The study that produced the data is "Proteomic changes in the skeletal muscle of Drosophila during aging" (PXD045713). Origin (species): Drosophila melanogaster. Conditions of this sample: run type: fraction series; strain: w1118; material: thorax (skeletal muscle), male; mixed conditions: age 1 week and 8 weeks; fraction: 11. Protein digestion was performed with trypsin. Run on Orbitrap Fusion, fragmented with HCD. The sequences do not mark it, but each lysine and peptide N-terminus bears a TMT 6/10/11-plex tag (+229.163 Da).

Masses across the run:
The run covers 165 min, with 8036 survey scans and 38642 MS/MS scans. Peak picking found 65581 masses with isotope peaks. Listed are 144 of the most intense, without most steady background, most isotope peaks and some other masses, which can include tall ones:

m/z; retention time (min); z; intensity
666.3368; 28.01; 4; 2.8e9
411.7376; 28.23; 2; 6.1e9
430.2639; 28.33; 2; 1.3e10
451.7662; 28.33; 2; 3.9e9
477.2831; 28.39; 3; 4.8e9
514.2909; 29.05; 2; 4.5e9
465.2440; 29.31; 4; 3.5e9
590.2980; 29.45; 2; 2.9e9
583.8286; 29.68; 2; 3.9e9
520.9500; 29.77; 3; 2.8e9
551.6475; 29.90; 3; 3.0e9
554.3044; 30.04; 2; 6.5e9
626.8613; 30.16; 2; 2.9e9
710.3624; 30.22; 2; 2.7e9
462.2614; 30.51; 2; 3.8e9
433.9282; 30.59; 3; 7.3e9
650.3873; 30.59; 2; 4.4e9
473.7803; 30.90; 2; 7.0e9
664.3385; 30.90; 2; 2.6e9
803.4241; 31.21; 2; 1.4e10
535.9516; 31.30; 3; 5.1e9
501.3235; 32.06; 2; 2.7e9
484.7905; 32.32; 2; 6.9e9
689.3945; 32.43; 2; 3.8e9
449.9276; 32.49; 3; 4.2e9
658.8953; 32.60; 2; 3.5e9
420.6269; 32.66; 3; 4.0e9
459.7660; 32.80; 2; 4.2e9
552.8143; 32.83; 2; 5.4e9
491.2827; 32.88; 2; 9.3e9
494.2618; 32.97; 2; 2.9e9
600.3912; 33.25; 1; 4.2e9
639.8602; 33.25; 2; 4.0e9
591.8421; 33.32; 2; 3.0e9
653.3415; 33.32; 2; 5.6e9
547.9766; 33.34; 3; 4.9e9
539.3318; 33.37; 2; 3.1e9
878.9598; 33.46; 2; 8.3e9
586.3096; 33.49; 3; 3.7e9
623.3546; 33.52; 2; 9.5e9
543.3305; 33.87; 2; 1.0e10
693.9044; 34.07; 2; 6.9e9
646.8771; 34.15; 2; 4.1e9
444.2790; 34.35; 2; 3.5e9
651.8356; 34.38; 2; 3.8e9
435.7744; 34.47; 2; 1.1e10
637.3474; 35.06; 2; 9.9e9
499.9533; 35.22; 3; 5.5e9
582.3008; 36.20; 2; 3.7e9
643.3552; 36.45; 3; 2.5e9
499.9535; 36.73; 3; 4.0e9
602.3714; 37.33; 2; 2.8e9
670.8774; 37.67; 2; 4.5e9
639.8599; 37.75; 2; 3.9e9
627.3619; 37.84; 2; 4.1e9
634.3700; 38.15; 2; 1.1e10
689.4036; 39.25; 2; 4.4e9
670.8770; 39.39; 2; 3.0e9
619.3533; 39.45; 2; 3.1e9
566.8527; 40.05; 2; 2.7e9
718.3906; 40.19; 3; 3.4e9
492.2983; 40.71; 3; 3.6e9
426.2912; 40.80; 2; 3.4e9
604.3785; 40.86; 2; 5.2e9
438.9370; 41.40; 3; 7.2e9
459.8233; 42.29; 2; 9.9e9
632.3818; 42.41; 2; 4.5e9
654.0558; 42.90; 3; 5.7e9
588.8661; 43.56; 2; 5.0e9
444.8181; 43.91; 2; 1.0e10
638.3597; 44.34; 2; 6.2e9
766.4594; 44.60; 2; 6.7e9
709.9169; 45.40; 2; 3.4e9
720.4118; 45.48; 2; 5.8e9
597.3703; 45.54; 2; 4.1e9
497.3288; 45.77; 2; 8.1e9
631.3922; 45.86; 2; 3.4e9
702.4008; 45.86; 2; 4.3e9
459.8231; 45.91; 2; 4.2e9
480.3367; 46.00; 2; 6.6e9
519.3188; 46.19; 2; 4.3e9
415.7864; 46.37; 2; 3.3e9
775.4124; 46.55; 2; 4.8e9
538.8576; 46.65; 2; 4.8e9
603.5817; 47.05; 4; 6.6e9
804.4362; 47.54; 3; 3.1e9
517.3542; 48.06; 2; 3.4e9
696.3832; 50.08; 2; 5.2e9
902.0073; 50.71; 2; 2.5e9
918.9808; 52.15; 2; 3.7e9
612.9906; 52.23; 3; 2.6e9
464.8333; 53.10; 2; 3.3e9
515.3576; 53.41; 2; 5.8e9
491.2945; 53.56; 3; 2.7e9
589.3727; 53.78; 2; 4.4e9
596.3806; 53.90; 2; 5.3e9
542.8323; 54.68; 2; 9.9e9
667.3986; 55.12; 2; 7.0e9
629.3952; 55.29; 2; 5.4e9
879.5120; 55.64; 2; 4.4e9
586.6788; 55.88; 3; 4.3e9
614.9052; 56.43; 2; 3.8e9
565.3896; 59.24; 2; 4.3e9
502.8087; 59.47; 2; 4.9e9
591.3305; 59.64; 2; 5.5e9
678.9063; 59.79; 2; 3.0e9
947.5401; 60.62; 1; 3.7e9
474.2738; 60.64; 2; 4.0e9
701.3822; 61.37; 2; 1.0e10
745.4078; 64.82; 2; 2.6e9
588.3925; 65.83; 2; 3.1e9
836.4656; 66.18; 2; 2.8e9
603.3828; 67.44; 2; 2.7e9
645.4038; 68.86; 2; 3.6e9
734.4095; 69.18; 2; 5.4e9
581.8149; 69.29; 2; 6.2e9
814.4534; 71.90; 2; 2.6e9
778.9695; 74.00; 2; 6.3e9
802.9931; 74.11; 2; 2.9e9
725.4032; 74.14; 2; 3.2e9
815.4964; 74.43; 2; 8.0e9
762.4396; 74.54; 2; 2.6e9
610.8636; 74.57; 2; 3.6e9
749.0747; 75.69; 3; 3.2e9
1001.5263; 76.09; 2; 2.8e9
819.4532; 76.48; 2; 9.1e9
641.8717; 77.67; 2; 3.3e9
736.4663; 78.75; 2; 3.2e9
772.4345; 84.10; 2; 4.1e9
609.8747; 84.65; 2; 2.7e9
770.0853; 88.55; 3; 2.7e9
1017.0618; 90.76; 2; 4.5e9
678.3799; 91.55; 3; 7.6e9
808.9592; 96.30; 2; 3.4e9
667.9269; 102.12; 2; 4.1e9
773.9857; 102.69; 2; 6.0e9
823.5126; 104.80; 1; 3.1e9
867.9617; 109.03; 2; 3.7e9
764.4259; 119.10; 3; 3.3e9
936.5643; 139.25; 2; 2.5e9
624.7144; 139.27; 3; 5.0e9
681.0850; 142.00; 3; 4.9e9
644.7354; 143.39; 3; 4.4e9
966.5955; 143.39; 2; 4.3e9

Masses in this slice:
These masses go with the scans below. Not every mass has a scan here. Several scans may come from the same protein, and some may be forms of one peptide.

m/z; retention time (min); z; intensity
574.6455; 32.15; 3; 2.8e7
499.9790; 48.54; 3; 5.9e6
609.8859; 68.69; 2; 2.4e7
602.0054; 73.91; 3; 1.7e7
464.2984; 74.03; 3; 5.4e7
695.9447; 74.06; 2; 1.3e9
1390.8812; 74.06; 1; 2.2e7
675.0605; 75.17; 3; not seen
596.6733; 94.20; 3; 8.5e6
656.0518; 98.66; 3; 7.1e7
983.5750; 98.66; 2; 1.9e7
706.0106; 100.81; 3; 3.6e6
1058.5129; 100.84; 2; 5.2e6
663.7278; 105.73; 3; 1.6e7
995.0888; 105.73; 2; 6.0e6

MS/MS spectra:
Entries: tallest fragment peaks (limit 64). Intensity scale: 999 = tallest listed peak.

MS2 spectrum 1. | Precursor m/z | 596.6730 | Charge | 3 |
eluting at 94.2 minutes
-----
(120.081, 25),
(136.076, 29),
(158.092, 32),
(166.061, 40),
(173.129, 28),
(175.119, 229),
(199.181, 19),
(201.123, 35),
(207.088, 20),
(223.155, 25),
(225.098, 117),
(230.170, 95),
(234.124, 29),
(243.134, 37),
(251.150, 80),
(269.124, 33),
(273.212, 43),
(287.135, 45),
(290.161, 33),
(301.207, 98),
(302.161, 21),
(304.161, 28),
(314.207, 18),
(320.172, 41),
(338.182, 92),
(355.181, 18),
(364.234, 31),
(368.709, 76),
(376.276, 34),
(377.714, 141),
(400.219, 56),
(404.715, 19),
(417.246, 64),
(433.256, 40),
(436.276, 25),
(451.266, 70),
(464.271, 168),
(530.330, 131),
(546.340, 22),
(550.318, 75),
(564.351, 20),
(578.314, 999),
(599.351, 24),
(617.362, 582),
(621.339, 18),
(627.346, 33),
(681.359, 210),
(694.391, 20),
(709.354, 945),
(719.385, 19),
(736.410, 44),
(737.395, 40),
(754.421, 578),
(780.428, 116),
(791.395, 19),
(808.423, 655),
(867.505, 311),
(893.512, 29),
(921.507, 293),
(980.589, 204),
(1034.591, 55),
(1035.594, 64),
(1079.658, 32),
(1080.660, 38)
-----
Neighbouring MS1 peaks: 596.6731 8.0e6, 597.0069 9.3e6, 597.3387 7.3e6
Candidate sequences: {"AYNMVIIHSILER": "99%"}
Source protein: Beta-ureidopropionase (pyd3, Q6NP10)
Annotated peaks: y1 = 175.119, y2 = 304.161, y3 = 417.246, y4 = 530.330, y5 = 617.362, y6 = 754.421, y6^2 = 377.714, y7 = 867.505, y8 = 980.589, y9 = 1079.658, b1 = 301.207, b2 = 464.271, b3 = 578.314, b4 = 709.354, b5 = 808.423, b6 = 921.507, b7 = 1034.591, y1-NH3 = 158.092, y2-NH3 = 287.135, y3-NH3 = 400.219, y5-H2O = 599.351, y6-H2O = 736.410, y6-NH3 = 737.395, y6-H2O^2 = 368.709, b5-NH3 = 791.395, a1 = 273.212, a2 = 436.276, a3 = 550.318, a4 = 681.359, a5 = 780.428, a6 = 893.512, SI-CO internal = 173.129, SI internal = 201.123, HS-H2O internal = 207.088, IH-CO internal = 223.155, HS internal = 225.098, LE internal = 243.134, IH internal = 251.150, SIL internal = 314.207, IHS-H2O internal = 320.172, IHS internal = 338.182, IIH internal = 364.234, IIHS internal = 451.266, imm. Y = 136.076, tag ion = 230.170, b7 13C = 1035.594, y9 13C = 1080.660

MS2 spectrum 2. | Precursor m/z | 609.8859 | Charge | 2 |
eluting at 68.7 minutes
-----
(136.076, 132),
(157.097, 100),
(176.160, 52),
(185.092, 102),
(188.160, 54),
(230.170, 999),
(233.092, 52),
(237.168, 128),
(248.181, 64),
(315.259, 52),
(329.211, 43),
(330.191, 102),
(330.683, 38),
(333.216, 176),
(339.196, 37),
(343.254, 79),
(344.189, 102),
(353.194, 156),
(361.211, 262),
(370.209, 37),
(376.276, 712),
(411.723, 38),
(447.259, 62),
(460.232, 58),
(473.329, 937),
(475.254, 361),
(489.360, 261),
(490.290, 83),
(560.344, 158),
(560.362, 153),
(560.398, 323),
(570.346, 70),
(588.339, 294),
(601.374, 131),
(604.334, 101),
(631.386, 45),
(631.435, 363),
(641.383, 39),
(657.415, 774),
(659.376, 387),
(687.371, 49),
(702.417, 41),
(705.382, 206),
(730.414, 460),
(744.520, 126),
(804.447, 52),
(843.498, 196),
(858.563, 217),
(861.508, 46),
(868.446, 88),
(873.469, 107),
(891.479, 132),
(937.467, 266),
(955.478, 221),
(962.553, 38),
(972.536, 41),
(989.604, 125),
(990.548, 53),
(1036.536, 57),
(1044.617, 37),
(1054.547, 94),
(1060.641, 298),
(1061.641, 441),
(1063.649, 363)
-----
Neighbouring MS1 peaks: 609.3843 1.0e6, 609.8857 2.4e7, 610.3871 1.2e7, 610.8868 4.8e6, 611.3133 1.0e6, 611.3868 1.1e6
Candidate sequences: {"MNLAAIK": "99%"}
Source protein: GH04763p (CG11183, Q52KA4)
Annotated peaks: y1 = 376.276, y2 = 489.360, y3 = 560.398, y4 = 631.435, y5 = 744.520, y6 = 858.563, b1 = 361.211, b2 = 475.254, b3 = 588.339, b4 = 659.376, b5 = 730.414, b6 = 843.498, a1 = 333.216, a2 = 447.259, a3 = 560.344, a5 = 702.417, p-NH3^2 = 601.374, NLAA internal = 370.209, tag ion = 230.170

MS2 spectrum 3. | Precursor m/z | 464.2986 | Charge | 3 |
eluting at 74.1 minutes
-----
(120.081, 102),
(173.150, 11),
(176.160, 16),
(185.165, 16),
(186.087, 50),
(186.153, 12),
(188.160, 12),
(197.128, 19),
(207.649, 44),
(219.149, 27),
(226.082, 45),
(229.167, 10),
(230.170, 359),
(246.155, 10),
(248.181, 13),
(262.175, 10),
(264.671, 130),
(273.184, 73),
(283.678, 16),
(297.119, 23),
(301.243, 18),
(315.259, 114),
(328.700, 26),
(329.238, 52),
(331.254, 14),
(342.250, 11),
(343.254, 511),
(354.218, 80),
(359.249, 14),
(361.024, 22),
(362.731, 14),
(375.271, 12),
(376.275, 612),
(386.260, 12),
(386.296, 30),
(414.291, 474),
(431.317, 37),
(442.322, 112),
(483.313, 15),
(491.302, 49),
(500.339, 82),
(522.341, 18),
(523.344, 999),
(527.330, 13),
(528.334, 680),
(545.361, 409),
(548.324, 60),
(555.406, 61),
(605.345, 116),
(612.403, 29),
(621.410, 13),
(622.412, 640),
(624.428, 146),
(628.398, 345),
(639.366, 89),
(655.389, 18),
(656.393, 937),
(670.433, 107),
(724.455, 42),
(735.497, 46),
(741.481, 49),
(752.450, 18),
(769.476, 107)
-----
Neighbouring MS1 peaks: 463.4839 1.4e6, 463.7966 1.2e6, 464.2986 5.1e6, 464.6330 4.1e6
Candidate sequences: {"IANQIVFK": "99%"}
Source protein: Small ribosomal subunit protein eS19A (RpS19a, P39018)
Annotated peaks: y1 = 376.275, y2 = 523.344, y2^2 = 262.175, y3 = 622.412, y4 = 735.497, b1 = 343.254, b2 = 414.291, b3 = 528.334, b4 = 656.393, b5 = 769.476, y1-NH3 = 359.249, b4-NH3 = 639.366, b5-NH3 = 752.450, a1 = 315.259, a2 = 386.296, a3 = 500.339, a4 = 628.398, a5 = 741.481, AN internal = 186.087, imm. F = 120.081, tag ion = 230.170

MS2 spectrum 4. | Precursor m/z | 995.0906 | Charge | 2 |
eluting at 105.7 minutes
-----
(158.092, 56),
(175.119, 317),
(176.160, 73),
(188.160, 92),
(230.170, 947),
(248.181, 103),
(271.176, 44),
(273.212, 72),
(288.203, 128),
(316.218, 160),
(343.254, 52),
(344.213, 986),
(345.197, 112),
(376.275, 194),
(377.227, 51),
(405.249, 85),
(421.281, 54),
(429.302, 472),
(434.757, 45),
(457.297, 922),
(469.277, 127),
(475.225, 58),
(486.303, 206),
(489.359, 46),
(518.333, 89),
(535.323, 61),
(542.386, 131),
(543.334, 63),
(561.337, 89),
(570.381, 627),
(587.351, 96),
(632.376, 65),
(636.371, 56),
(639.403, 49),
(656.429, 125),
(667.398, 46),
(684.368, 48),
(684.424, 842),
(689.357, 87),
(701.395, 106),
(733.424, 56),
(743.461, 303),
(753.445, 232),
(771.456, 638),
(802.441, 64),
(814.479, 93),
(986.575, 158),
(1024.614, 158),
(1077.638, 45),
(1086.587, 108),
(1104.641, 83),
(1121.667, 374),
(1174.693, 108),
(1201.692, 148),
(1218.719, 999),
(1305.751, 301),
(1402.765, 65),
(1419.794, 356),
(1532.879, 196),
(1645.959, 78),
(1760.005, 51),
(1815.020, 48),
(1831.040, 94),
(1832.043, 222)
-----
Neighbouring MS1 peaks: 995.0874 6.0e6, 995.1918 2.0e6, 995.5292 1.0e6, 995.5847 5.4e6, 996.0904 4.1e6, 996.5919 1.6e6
Candidate sequences: {"NLLNSPPPLLNTPTLR": "99%"}
Source protein: Multiplexin transcript 11 (dmp, B2YGF8)
Annotated peaks: y1 = 175.119, y2 = 288.203, y4 = 486.303, y5 = 587.351, y6 = 701.395, y7 = 814.479, y9 = 1024.614, y10 = 1121.667, y10^2 = 561.337, y11 = 1218.719, y12 = 1305.751, y13 = 1419.794, y14 = 1532.879, y15 = 1645.959, b1 = 344.213, b2 = 457.297, b3 = 570.381, b4 = 684.424, b5 = 771.456, y1-NH3 = 158.092, y2-NH3 = 271.176, y4-NH3 = 469.277, y6-NH3 = 684.368, y10-NH3 = 1104.641, y11-NH3 = 1201.692, y13-NH3 = 1402.765, b4-NH3 = 667.398, b5-H2O = 753.445, a1 = 316.218, a2 = 429.302, a3 = 542.386, a4 = 656.429, a5 = 743.461, p-NH3^2 = 986.575, PPPL internal = 405.249, PPLL internal = 421.281, PPPLL internal = 518.333, PPLLN internal = 535.323, PPPLLN internal = 632.376, PPLLNT internal = 636.371, tag ion = 230.170

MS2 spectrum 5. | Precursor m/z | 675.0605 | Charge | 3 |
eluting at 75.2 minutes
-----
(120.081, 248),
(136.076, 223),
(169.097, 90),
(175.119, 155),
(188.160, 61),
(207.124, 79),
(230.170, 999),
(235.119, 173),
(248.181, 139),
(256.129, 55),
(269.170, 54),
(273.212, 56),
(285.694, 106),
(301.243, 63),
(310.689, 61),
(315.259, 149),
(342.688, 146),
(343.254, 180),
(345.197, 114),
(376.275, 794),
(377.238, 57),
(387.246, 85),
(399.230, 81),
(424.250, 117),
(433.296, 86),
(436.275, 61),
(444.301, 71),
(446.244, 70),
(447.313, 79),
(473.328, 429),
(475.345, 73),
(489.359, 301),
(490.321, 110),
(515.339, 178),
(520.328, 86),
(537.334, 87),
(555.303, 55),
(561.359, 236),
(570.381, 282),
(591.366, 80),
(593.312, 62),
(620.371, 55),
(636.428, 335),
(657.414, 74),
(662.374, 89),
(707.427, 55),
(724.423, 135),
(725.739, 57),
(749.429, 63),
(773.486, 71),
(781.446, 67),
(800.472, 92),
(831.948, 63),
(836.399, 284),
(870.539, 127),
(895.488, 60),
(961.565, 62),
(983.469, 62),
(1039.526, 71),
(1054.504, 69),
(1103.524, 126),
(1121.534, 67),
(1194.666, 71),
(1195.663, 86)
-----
Candidate sequences: {"GHLM(ox)LLDGAPHFLK": "99%"}
Source protein: Fatty acid synthase (FASN3, Q7PLB8)
Annotated peaks: y1 = 376.275, y2 = 489.359, y3 = 636.428, y4 = 773.486, y4^2 = 387.246, y5 = 870.539, b2 = 424.250, b3 = 537.334, b3^2 = 269.170, b4^2 = 342.688, b5^2 = 399.230, b4-CH4SO = 620.371, b7-CH4SO = 961.565, imm. F = 120.081, tag ion = 230.170

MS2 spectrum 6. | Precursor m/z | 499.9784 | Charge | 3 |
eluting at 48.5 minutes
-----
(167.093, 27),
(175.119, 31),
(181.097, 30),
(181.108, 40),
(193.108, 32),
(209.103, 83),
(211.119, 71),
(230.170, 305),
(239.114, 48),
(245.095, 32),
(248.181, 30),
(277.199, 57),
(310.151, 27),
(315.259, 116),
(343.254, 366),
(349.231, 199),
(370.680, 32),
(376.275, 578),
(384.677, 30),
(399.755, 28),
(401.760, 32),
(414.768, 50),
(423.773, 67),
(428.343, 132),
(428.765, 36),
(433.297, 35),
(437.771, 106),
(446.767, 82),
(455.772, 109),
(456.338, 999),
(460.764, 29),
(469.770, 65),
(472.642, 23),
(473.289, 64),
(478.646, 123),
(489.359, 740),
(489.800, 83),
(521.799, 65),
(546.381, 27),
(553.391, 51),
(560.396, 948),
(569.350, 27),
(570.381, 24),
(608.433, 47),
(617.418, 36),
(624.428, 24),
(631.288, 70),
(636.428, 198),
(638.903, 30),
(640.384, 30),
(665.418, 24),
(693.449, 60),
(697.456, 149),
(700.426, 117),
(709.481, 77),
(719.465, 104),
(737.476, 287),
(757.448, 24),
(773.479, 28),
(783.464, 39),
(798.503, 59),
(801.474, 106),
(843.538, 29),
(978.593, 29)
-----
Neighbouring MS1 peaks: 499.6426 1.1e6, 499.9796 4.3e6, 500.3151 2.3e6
Candidate sequences: {"LIPM(ox)THAIK": "99%"}
Source protein: IP10737p (BcDNA:GH10614, Q4V403)
Annotated peaks: y1 = 376.275, y2 = 489.359, y3 = 560.396, y4 = 697.456, y4^2 = 349.231, y5 = 798.503, y5^2 = 399.755, y7^2 = 521.799, b1 = 343.254, b2 = 456.338, b3 = 553.391, b4 = 700.426, b5 = 801.474, b6^2 = 469.770, y7-CH4SO = 978.593, y7-CH4SO^2 = 489.800, b4-CH4SO = 636.428, b5-CH4SO = 737.476, b5-H2O = 783.464, b6-H2O^2 = 460.764, a1 = 315.259, a2 = 428.343, a5 = 773.479, p-CH4SO^3 = 478.646, HA-CO internal = 181.108, HA internal = 209.103, TH-CO internal = 211.119, TH internal = 239.114, PM(ox) internal = 245.095, THA internal = 310.151, tag ion = 230.170

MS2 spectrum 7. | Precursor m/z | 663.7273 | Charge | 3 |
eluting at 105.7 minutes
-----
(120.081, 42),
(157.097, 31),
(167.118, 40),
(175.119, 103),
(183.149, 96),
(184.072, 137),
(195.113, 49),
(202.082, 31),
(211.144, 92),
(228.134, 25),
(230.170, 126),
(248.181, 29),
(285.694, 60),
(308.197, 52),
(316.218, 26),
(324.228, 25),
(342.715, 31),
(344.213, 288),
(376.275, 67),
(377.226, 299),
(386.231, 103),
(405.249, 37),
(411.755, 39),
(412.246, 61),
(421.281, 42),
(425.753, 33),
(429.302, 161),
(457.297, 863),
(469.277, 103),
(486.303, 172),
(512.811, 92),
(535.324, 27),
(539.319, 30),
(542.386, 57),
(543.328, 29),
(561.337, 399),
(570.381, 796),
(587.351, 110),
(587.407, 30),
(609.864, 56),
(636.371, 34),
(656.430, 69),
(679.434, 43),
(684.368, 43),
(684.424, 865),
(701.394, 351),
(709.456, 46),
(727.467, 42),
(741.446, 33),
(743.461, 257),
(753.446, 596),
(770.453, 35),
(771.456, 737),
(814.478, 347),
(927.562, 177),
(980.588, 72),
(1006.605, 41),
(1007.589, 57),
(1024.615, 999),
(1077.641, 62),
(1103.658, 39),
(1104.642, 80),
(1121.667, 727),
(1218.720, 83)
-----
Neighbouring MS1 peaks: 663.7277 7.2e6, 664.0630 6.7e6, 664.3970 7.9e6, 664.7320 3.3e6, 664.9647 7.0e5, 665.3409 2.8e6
The same neutral mass as scan 4, in a different charge state and at about the same time. The peaks in common include scan 4's y4, y5, y6, y7, y9, y10, y10^2 and y11.
Candidate sequences: {"NLLNSPPPLLNTPTLR": "99%"}
Source protein: Multiplexin transcript 11 (dmp, B2YGF8)
Annotated peaks: y1 = 175.119, y4 = 486.303, y5 = 587.351, y6 = 701.394, y7 = 814.478, y8 = 927.562, y9 = 1024.615, y9^2 = 512.811, y10 = 1121.667, y10^2 = 561.337, y11 = 1218.720, y11^2 = 609.864, b1 = 344.213, b2 = 457.297, b3 = 570.381, b4 = 684.424, b5 = 771.456, y4-NH3 = 469.277, y6-NH3 = 684.368, y9-H2O = 1006.605, y9-NH3 = 1007.589, y10-H2O = 1103.658, y10-NH3 = 1104.642, b5-H2O = 753.446, a1 = 316.218, a2 = 429.302, a3 = 542.386, a4 = 656.430, a5 = 743.461, PP-CO internal = 167.118, PL-CO internal = 183.149, NS-H2O internal = 184.072, PP internal = 195.113, NS internal = 202.082, PL internal = 211.144, LN internal = 228.134, PPL internal = 308.197, PLL internal = 324.228, PPPL internal = 405.249, PPLL internal = 421.281, PPLLN internal = 535.324, PLLNT internal = 539.319, PPLLNT internal = 636.371, tag ion = 230.170

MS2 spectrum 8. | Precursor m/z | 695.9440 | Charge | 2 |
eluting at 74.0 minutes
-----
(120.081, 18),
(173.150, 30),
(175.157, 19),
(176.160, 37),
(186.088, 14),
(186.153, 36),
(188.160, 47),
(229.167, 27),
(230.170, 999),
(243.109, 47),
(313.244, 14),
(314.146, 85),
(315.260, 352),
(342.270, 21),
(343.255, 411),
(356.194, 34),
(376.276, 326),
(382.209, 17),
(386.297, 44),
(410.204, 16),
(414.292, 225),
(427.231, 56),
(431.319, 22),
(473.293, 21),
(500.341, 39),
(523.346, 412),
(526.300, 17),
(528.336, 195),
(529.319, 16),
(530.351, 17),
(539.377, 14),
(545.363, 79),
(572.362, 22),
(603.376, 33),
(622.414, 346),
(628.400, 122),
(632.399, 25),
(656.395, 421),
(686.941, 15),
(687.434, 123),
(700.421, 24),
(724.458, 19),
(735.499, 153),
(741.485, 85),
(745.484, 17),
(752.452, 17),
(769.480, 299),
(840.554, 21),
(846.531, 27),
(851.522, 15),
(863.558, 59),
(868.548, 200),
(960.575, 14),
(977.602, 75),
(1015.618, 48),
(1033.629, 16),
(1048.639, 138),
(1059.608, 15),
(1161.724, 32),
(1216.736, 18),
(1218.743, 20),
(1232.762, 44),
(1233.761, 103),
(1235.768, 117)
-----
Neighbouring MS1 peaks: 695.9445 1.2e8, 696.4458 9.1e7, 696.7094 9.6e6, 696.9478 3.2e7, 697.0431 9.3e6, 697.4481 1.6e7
Same neutral mass as scan 3, in a different charge state and at about the same time. The peaks in common include scan 3's b2, b3, b4, b5, y1, y2, y3 and y4.
Candidate sequences: {"IANQIVFK": "99%"}
Source protein: Small ribosomal subunit protein eS19A (RpS19a, P39018)
Annotated peaks: y1 = 376.276, y2 = 523.346, y3 = 622.414, y4 = 735.499, y5 = 863.558, y6 = 977.602, y7 = 1048.639, b1 = 343.255, b2 = 414.292, b3 = 528.336, b4 = 656.395, b5 = 769.480, b6 = 868.548, b7 = 1015.618, y5-NH3 = 846.531, y6-NH3 = 960.575, b5-NH3 = 752.452, b6-NH3 = 851.522, a1 = 315.260, a2 = 386.297, a3 = 500.341, a4 = 628.400, a5 = 741.485, a6 = 840.554, p-H2O^2 = 686.941, p-NH3^2 = 687.434, AN internal = 186.088, NQ internal = 243.109, ANQ internal = 314.146, NQI internal = 356.194, ANQI internal = 427.231, imm. F = 120.081, tag ion = 230.170

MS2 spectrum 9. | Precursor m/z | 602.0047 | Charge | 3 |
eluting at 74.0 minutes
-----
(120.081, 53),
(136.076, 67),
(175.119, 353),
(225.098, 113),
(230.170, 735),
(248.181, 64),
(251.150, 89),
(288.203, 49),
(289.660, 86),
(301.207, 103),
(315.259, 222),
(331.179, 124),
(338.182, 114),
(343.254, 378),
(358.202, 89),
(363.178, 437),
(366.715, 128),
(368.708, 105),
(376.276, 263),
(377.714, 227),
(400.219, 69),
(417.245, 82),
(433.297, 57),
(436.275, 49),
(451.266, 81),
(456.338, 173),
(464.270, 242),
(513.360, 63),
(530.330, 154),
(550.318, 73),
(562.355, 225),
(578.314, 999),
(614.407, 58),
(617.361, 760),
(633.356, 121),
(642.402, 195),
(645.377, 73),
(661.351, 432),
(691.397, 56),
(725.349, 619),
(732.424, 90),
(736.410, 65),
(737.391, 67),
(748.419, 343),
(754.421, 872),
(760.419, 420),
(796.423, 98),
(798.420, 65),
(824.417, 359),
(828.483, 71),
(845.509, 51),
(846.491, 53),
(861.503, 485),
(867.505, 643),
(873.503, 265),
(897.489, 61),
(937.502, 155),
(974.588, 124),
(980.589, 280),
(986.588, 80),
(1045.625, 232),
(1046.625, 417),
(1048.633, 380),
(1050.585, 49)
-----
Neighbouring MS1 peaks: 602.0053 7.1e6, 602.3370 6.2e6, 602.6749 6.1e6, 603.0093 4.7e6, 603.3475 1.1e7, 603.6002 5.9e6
Relative to scan 1, this peptide measures about 16.00 Da heavier. Recurring here: that scan's y1, y3, y4, y5, y6, y6^2, y7 and y8. Shifted by that mass: that scan's b4 to 725.349, b5 to 824.417, b6 to 937.502, b7 to 1050.585.
Candidate sequences: {"AYNM(ox)VIIHSILER": "99%"}
Source protein: Beta-ureidopropionase (pyd3, Q6NP10)
Annotated peaks: y1 = 175.119, y3 = 417.245, y4 = 530.330, y5 = 617.361, y6 = 754.421, y6^2 = 377.714, y7 = 867.505, y8 = 980.589, b1 = 301.207, b2 = 464.270, b3 = 578.314, b4 = 725.349, b5 = 824.417, b6 = 937.502, b7 = 1050.585, y3-NH3 = 400.219, y6-H2O = 736.410, y6-NH3 = 737.391, y6-H2O^2 = 368.708, b4-CH4SO = 661.351, b5-CH4SO = 760.419, b6-CH4SO = 873.503, b7-CH4SO = 986.588, a2 = 436.275, a3 = 550.318, a5 = 796.423, HS internal = 225.098, IH internal = 251.150, IHS internal = 338.182, IIHS internal = 451.266, imm. Y = 136.076, tag ion = 230.170

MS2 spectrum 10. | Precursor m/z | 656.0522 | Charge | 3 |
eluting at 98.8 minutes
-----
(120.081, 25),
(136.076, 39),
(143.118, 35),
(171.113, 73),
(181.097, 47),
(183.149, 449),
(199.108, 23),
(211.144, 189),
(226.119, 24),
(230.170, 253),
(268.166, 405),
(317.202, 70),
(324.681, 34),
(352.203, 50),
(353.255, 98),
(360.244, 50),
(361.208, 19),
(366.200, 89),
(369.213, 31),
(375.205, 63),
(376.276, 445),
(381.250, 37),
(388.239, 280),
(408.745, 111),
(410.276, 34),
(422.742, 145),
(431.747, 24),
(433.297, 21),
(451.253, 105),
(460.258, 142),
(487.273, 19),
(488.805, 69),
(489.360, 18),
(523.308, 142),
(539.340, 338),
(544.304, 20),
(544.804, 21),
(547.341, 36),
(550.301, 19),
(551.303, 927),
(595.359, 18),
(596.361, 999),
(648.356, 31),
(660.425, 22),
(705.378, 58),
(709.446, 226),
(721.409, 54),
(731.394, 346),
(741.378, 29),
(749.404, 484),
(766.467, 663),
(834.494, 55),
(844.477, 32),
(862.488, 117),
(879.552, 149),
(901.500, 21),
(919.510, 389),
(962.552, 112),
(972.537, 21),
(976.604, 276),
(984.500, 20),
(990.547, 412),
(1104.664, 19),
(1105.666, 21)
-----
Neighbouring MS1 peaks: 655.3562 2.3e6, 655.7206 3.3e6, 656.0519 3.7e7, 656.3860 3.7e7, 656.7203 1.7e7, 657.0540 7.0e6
Candidate sequences: {"SAYPTLGAPLGLGYK": "99%"}
Source protein: GEO08383p1 (Dmel\CG13065, Q9VV13)
Annotated peaks: y1 = 376.276, y2 = 539.340, y3 = 596.361, y4 = 709.446, y5 = 766.467, y6 = 879.552, y7 = 976.604, y7^2 = 488.805, y9 = 1104.664, b1 = 317.202, b2 = 388.239, b3 = 551.303, b4 = 648.356, b5 = 749.404, b6 = 862.488, b7 = 919.510, b8 = 990.547, b5-H2O = 731.394, b6-H2O = 844.477, b7-H2O = 901.500, b8-H2O = 972.537, a2 = 360.244, a3 = 523.308, a5 = 721.409, a6 = 834.494, a8 = 962.552, LG-CO internal = 143.118, LG internal = 171.113, PT-H2O internal = 181.097, PL-CO internal = 183.149, PT internal = 199.108, PL internal = 211.144, GAP internal = 226.119, PLG internal = 268.166, PTLG internal = 369.213, PLGL internal = 381.250, imm. Y = 136.076, tag ion = 230.170, y9 13C = 1105.666

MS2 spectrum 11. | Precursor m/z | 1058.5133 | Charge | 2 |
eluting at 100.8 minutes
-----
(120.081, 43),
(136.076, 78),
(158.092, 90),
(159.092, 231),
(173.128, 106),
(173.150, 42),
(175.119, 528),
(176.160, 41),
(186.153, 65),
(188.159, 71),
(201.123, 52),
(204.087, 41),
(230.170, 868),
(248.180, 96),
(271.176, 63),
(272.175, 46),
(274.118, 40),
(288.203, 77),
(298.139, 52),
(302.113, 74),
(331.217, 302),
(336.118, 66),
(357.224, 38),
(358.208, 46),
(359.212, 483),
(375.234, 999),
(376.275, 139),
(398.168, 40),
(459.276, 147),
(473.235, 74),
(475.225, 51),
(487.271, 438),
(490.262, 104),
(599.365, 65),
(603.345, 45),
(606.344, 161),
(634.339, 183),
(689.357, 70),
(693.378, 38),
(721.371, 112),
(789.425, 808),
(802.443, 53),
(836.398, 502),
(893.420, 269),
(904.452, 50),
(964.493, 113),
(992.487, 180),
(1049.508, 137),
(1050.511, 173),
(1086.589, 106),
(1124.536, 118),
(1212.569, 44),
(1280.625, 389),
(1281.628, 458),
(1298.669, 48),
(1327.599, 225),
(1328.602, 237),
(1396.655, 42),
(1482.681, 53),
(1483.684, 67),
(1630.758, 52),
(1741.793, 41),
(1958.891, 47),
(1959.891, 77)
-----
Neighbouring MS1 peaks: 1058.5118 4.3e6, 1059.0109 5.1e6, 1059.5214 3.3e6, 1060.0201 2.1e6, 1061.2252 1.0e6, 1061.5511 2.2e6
Candidate sequences: {"EQFSDGVGYDWIDSIR": "99%"}
Source protein: Asparagine synthetase [glutamine-hydrolyzing] (AsnS, Q7KTW9)
Annotated peaks: y1 = 175.119, y2 = 288.203, y3 = 375.234, y4 = 490.262, y5 = 603.345, y6 = 789.425, y7 = 904.452, y9 = 1124.536, y11 = 1280.625, y13 = 1482.681, b1 = 359.212, b2 = 487.271, b3 = 634.339, b4 = 721.371, b5 = 836.398, b6 = 893.420, b7 = 992.487, b8 = 1049.508, b9 = 1212.569, b10 = 1327.599, b13 = 1741.793, y1-NH3 = 158.092, y2-NH3 = 271.176, y3-H2O = 357.224, y3-NH3 = 358.208, y4-NH3 = 473.235, a1 = 331.217, a2 = 459.276, a3 = 606.344, a4 = 693.378, a7 = 964.493, SI-CO internal = 173.128, SI internal = 201.123, DW-CO internal = 274.118, DW internal = 302.113, GYD internal = 336.118, imm. F = 120.081, imm. Y = 136.076, imm. W = 159.092, tag ion = 230.170, b8 13C = 1050.511, y11 13C = 1281.628, b10 13C = 1328.602, y13 13C = 1483.684

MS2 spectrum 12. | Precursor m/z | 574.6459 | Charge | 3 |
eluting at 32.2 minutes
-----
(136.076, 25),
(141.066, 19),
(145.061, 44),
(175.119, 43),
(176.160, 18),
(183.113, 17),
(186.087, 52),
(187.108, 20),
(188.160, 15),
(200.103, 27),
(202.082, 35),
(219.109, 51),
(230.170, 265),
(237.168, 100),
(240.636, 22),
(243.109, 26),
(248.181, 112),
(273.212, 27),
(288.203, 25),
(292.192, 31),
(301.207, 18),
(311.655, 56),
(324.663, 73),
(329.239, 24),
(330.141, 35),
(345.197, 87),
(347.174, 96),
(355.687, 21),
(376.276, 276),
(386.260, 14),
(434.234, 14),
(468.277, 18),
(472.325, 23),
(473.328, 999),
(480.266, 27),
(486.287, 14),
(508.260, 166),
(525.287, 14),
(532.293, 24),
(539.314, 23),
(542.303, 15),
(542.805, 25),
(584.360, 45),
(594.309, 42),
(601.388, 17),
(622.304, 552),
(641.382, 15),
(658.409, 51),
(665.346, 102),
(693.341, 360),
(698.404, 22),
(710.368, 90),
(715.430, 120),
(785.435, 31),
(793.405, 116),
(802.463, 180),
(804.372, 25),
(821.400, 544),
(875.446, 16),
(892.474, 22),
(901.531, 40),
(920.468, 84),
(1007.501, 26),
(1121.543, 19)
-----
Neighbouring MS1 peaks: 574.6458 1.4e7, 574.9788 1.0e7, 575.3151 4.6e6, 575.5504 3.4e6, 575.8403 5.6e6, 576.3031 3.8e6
Candidate sequences: {"DYNAQVSGGQPK": "99%"}
Source protein: GH04763p (CG11183, Q52KA4)
Annotated peaks: y1 = 376.276, y2 = 473.328, y2^2 = 237.168, y3 = 601.388, y4 = 658.409, y5 = 715.430, y6 = 802.463, y7 = 901.531, b1 = 345.197, b2 = 508.260, b3 = 622.304, b4 = 693.341, b5 = 821.400, b6 = 920.468, b7 = 1007.501, b9 = 1121.543, y3-NH3 = 584.360, y4-NH3 = 641.382, y5-NH3 = 698.404, y6-NH3 = 785.435, y9-NH3^2 = 542.303, b5-NH3 = 804.372, a2 = 480.266, a3 = 594.309, a4 = 665.346, a5 = 793.405, a6 = 892.474, SG internal = 145.061, NA internal = 186.087, VS internal = 187.108, AQ internal = 200.103, SGG internal = 202.082, GGQ internal = 243.109, SGGQ internal = 330.141, imm. Y = 136.076, tag ion = 230.170

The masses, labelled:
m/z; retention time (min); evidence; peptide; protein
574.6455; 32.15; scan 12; DYNAQVSGGQPK; GH04763p (Q52KA4)
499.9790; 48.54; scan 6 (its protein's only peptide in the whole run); LIPM(ox)THAIK; IP10737p (Q4V403) (rests on one peptide)
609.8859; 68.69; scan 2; MNLAAIK; GH04763p (Q52KA4)
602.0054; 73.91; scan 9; AYNM(ox)VIIHSILER; pyd3
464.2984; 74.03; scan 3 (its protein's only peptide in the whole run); IANQIVFK; RpS19a (rests on one peptide)
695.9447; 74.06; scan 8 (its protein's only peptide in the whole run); IANQIVFK; RpS19a (rests on one peptide)
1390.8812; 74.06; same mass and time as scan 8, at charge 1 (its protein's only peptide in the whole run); IANQIVFK; RpS19a (rests on one peptide)
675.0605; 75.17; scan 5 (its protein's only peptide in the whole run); GHLM(ox)LLDGAPHFLK; FASN3 (rests on one peptide)
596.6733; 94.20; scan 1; AYNMVIIHSILER; pyd3
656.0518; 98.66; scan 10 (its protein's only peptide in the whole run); SAYPTLGAPLGLGYK; GEO08383p1 (Q9VV13) (rests on one peptide)
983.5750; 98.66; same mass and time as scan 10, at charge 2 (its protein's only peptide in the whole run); SAYPTLGAPLGLGYK; GEO08383p1 (Q9VV13) (rests on one peptide)
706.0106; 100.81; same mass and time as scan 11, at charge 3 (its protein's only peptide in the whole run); EQFSDGVGYDWIDSIR; AsnS (rests on one peptide)
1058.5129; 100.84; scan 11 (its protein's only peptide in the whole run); EQFSDGVGYDWIDSIR; AsnS (rests on one peptide)
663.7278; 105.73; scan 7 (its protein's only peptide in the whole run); NLLNSPPPLLNTPTLR; dmp (rests on one peptide)
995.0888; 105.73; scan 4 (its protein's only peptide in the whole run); NLLNSPPPLLNTPTLR; dmp (rests on one peptide)

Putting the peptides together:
- Scans 2 and 12: 2 peptides of GH04763p (CG11183, Q52KA4). These scans cover residues 24-30 and 180-191 of its 387 residues.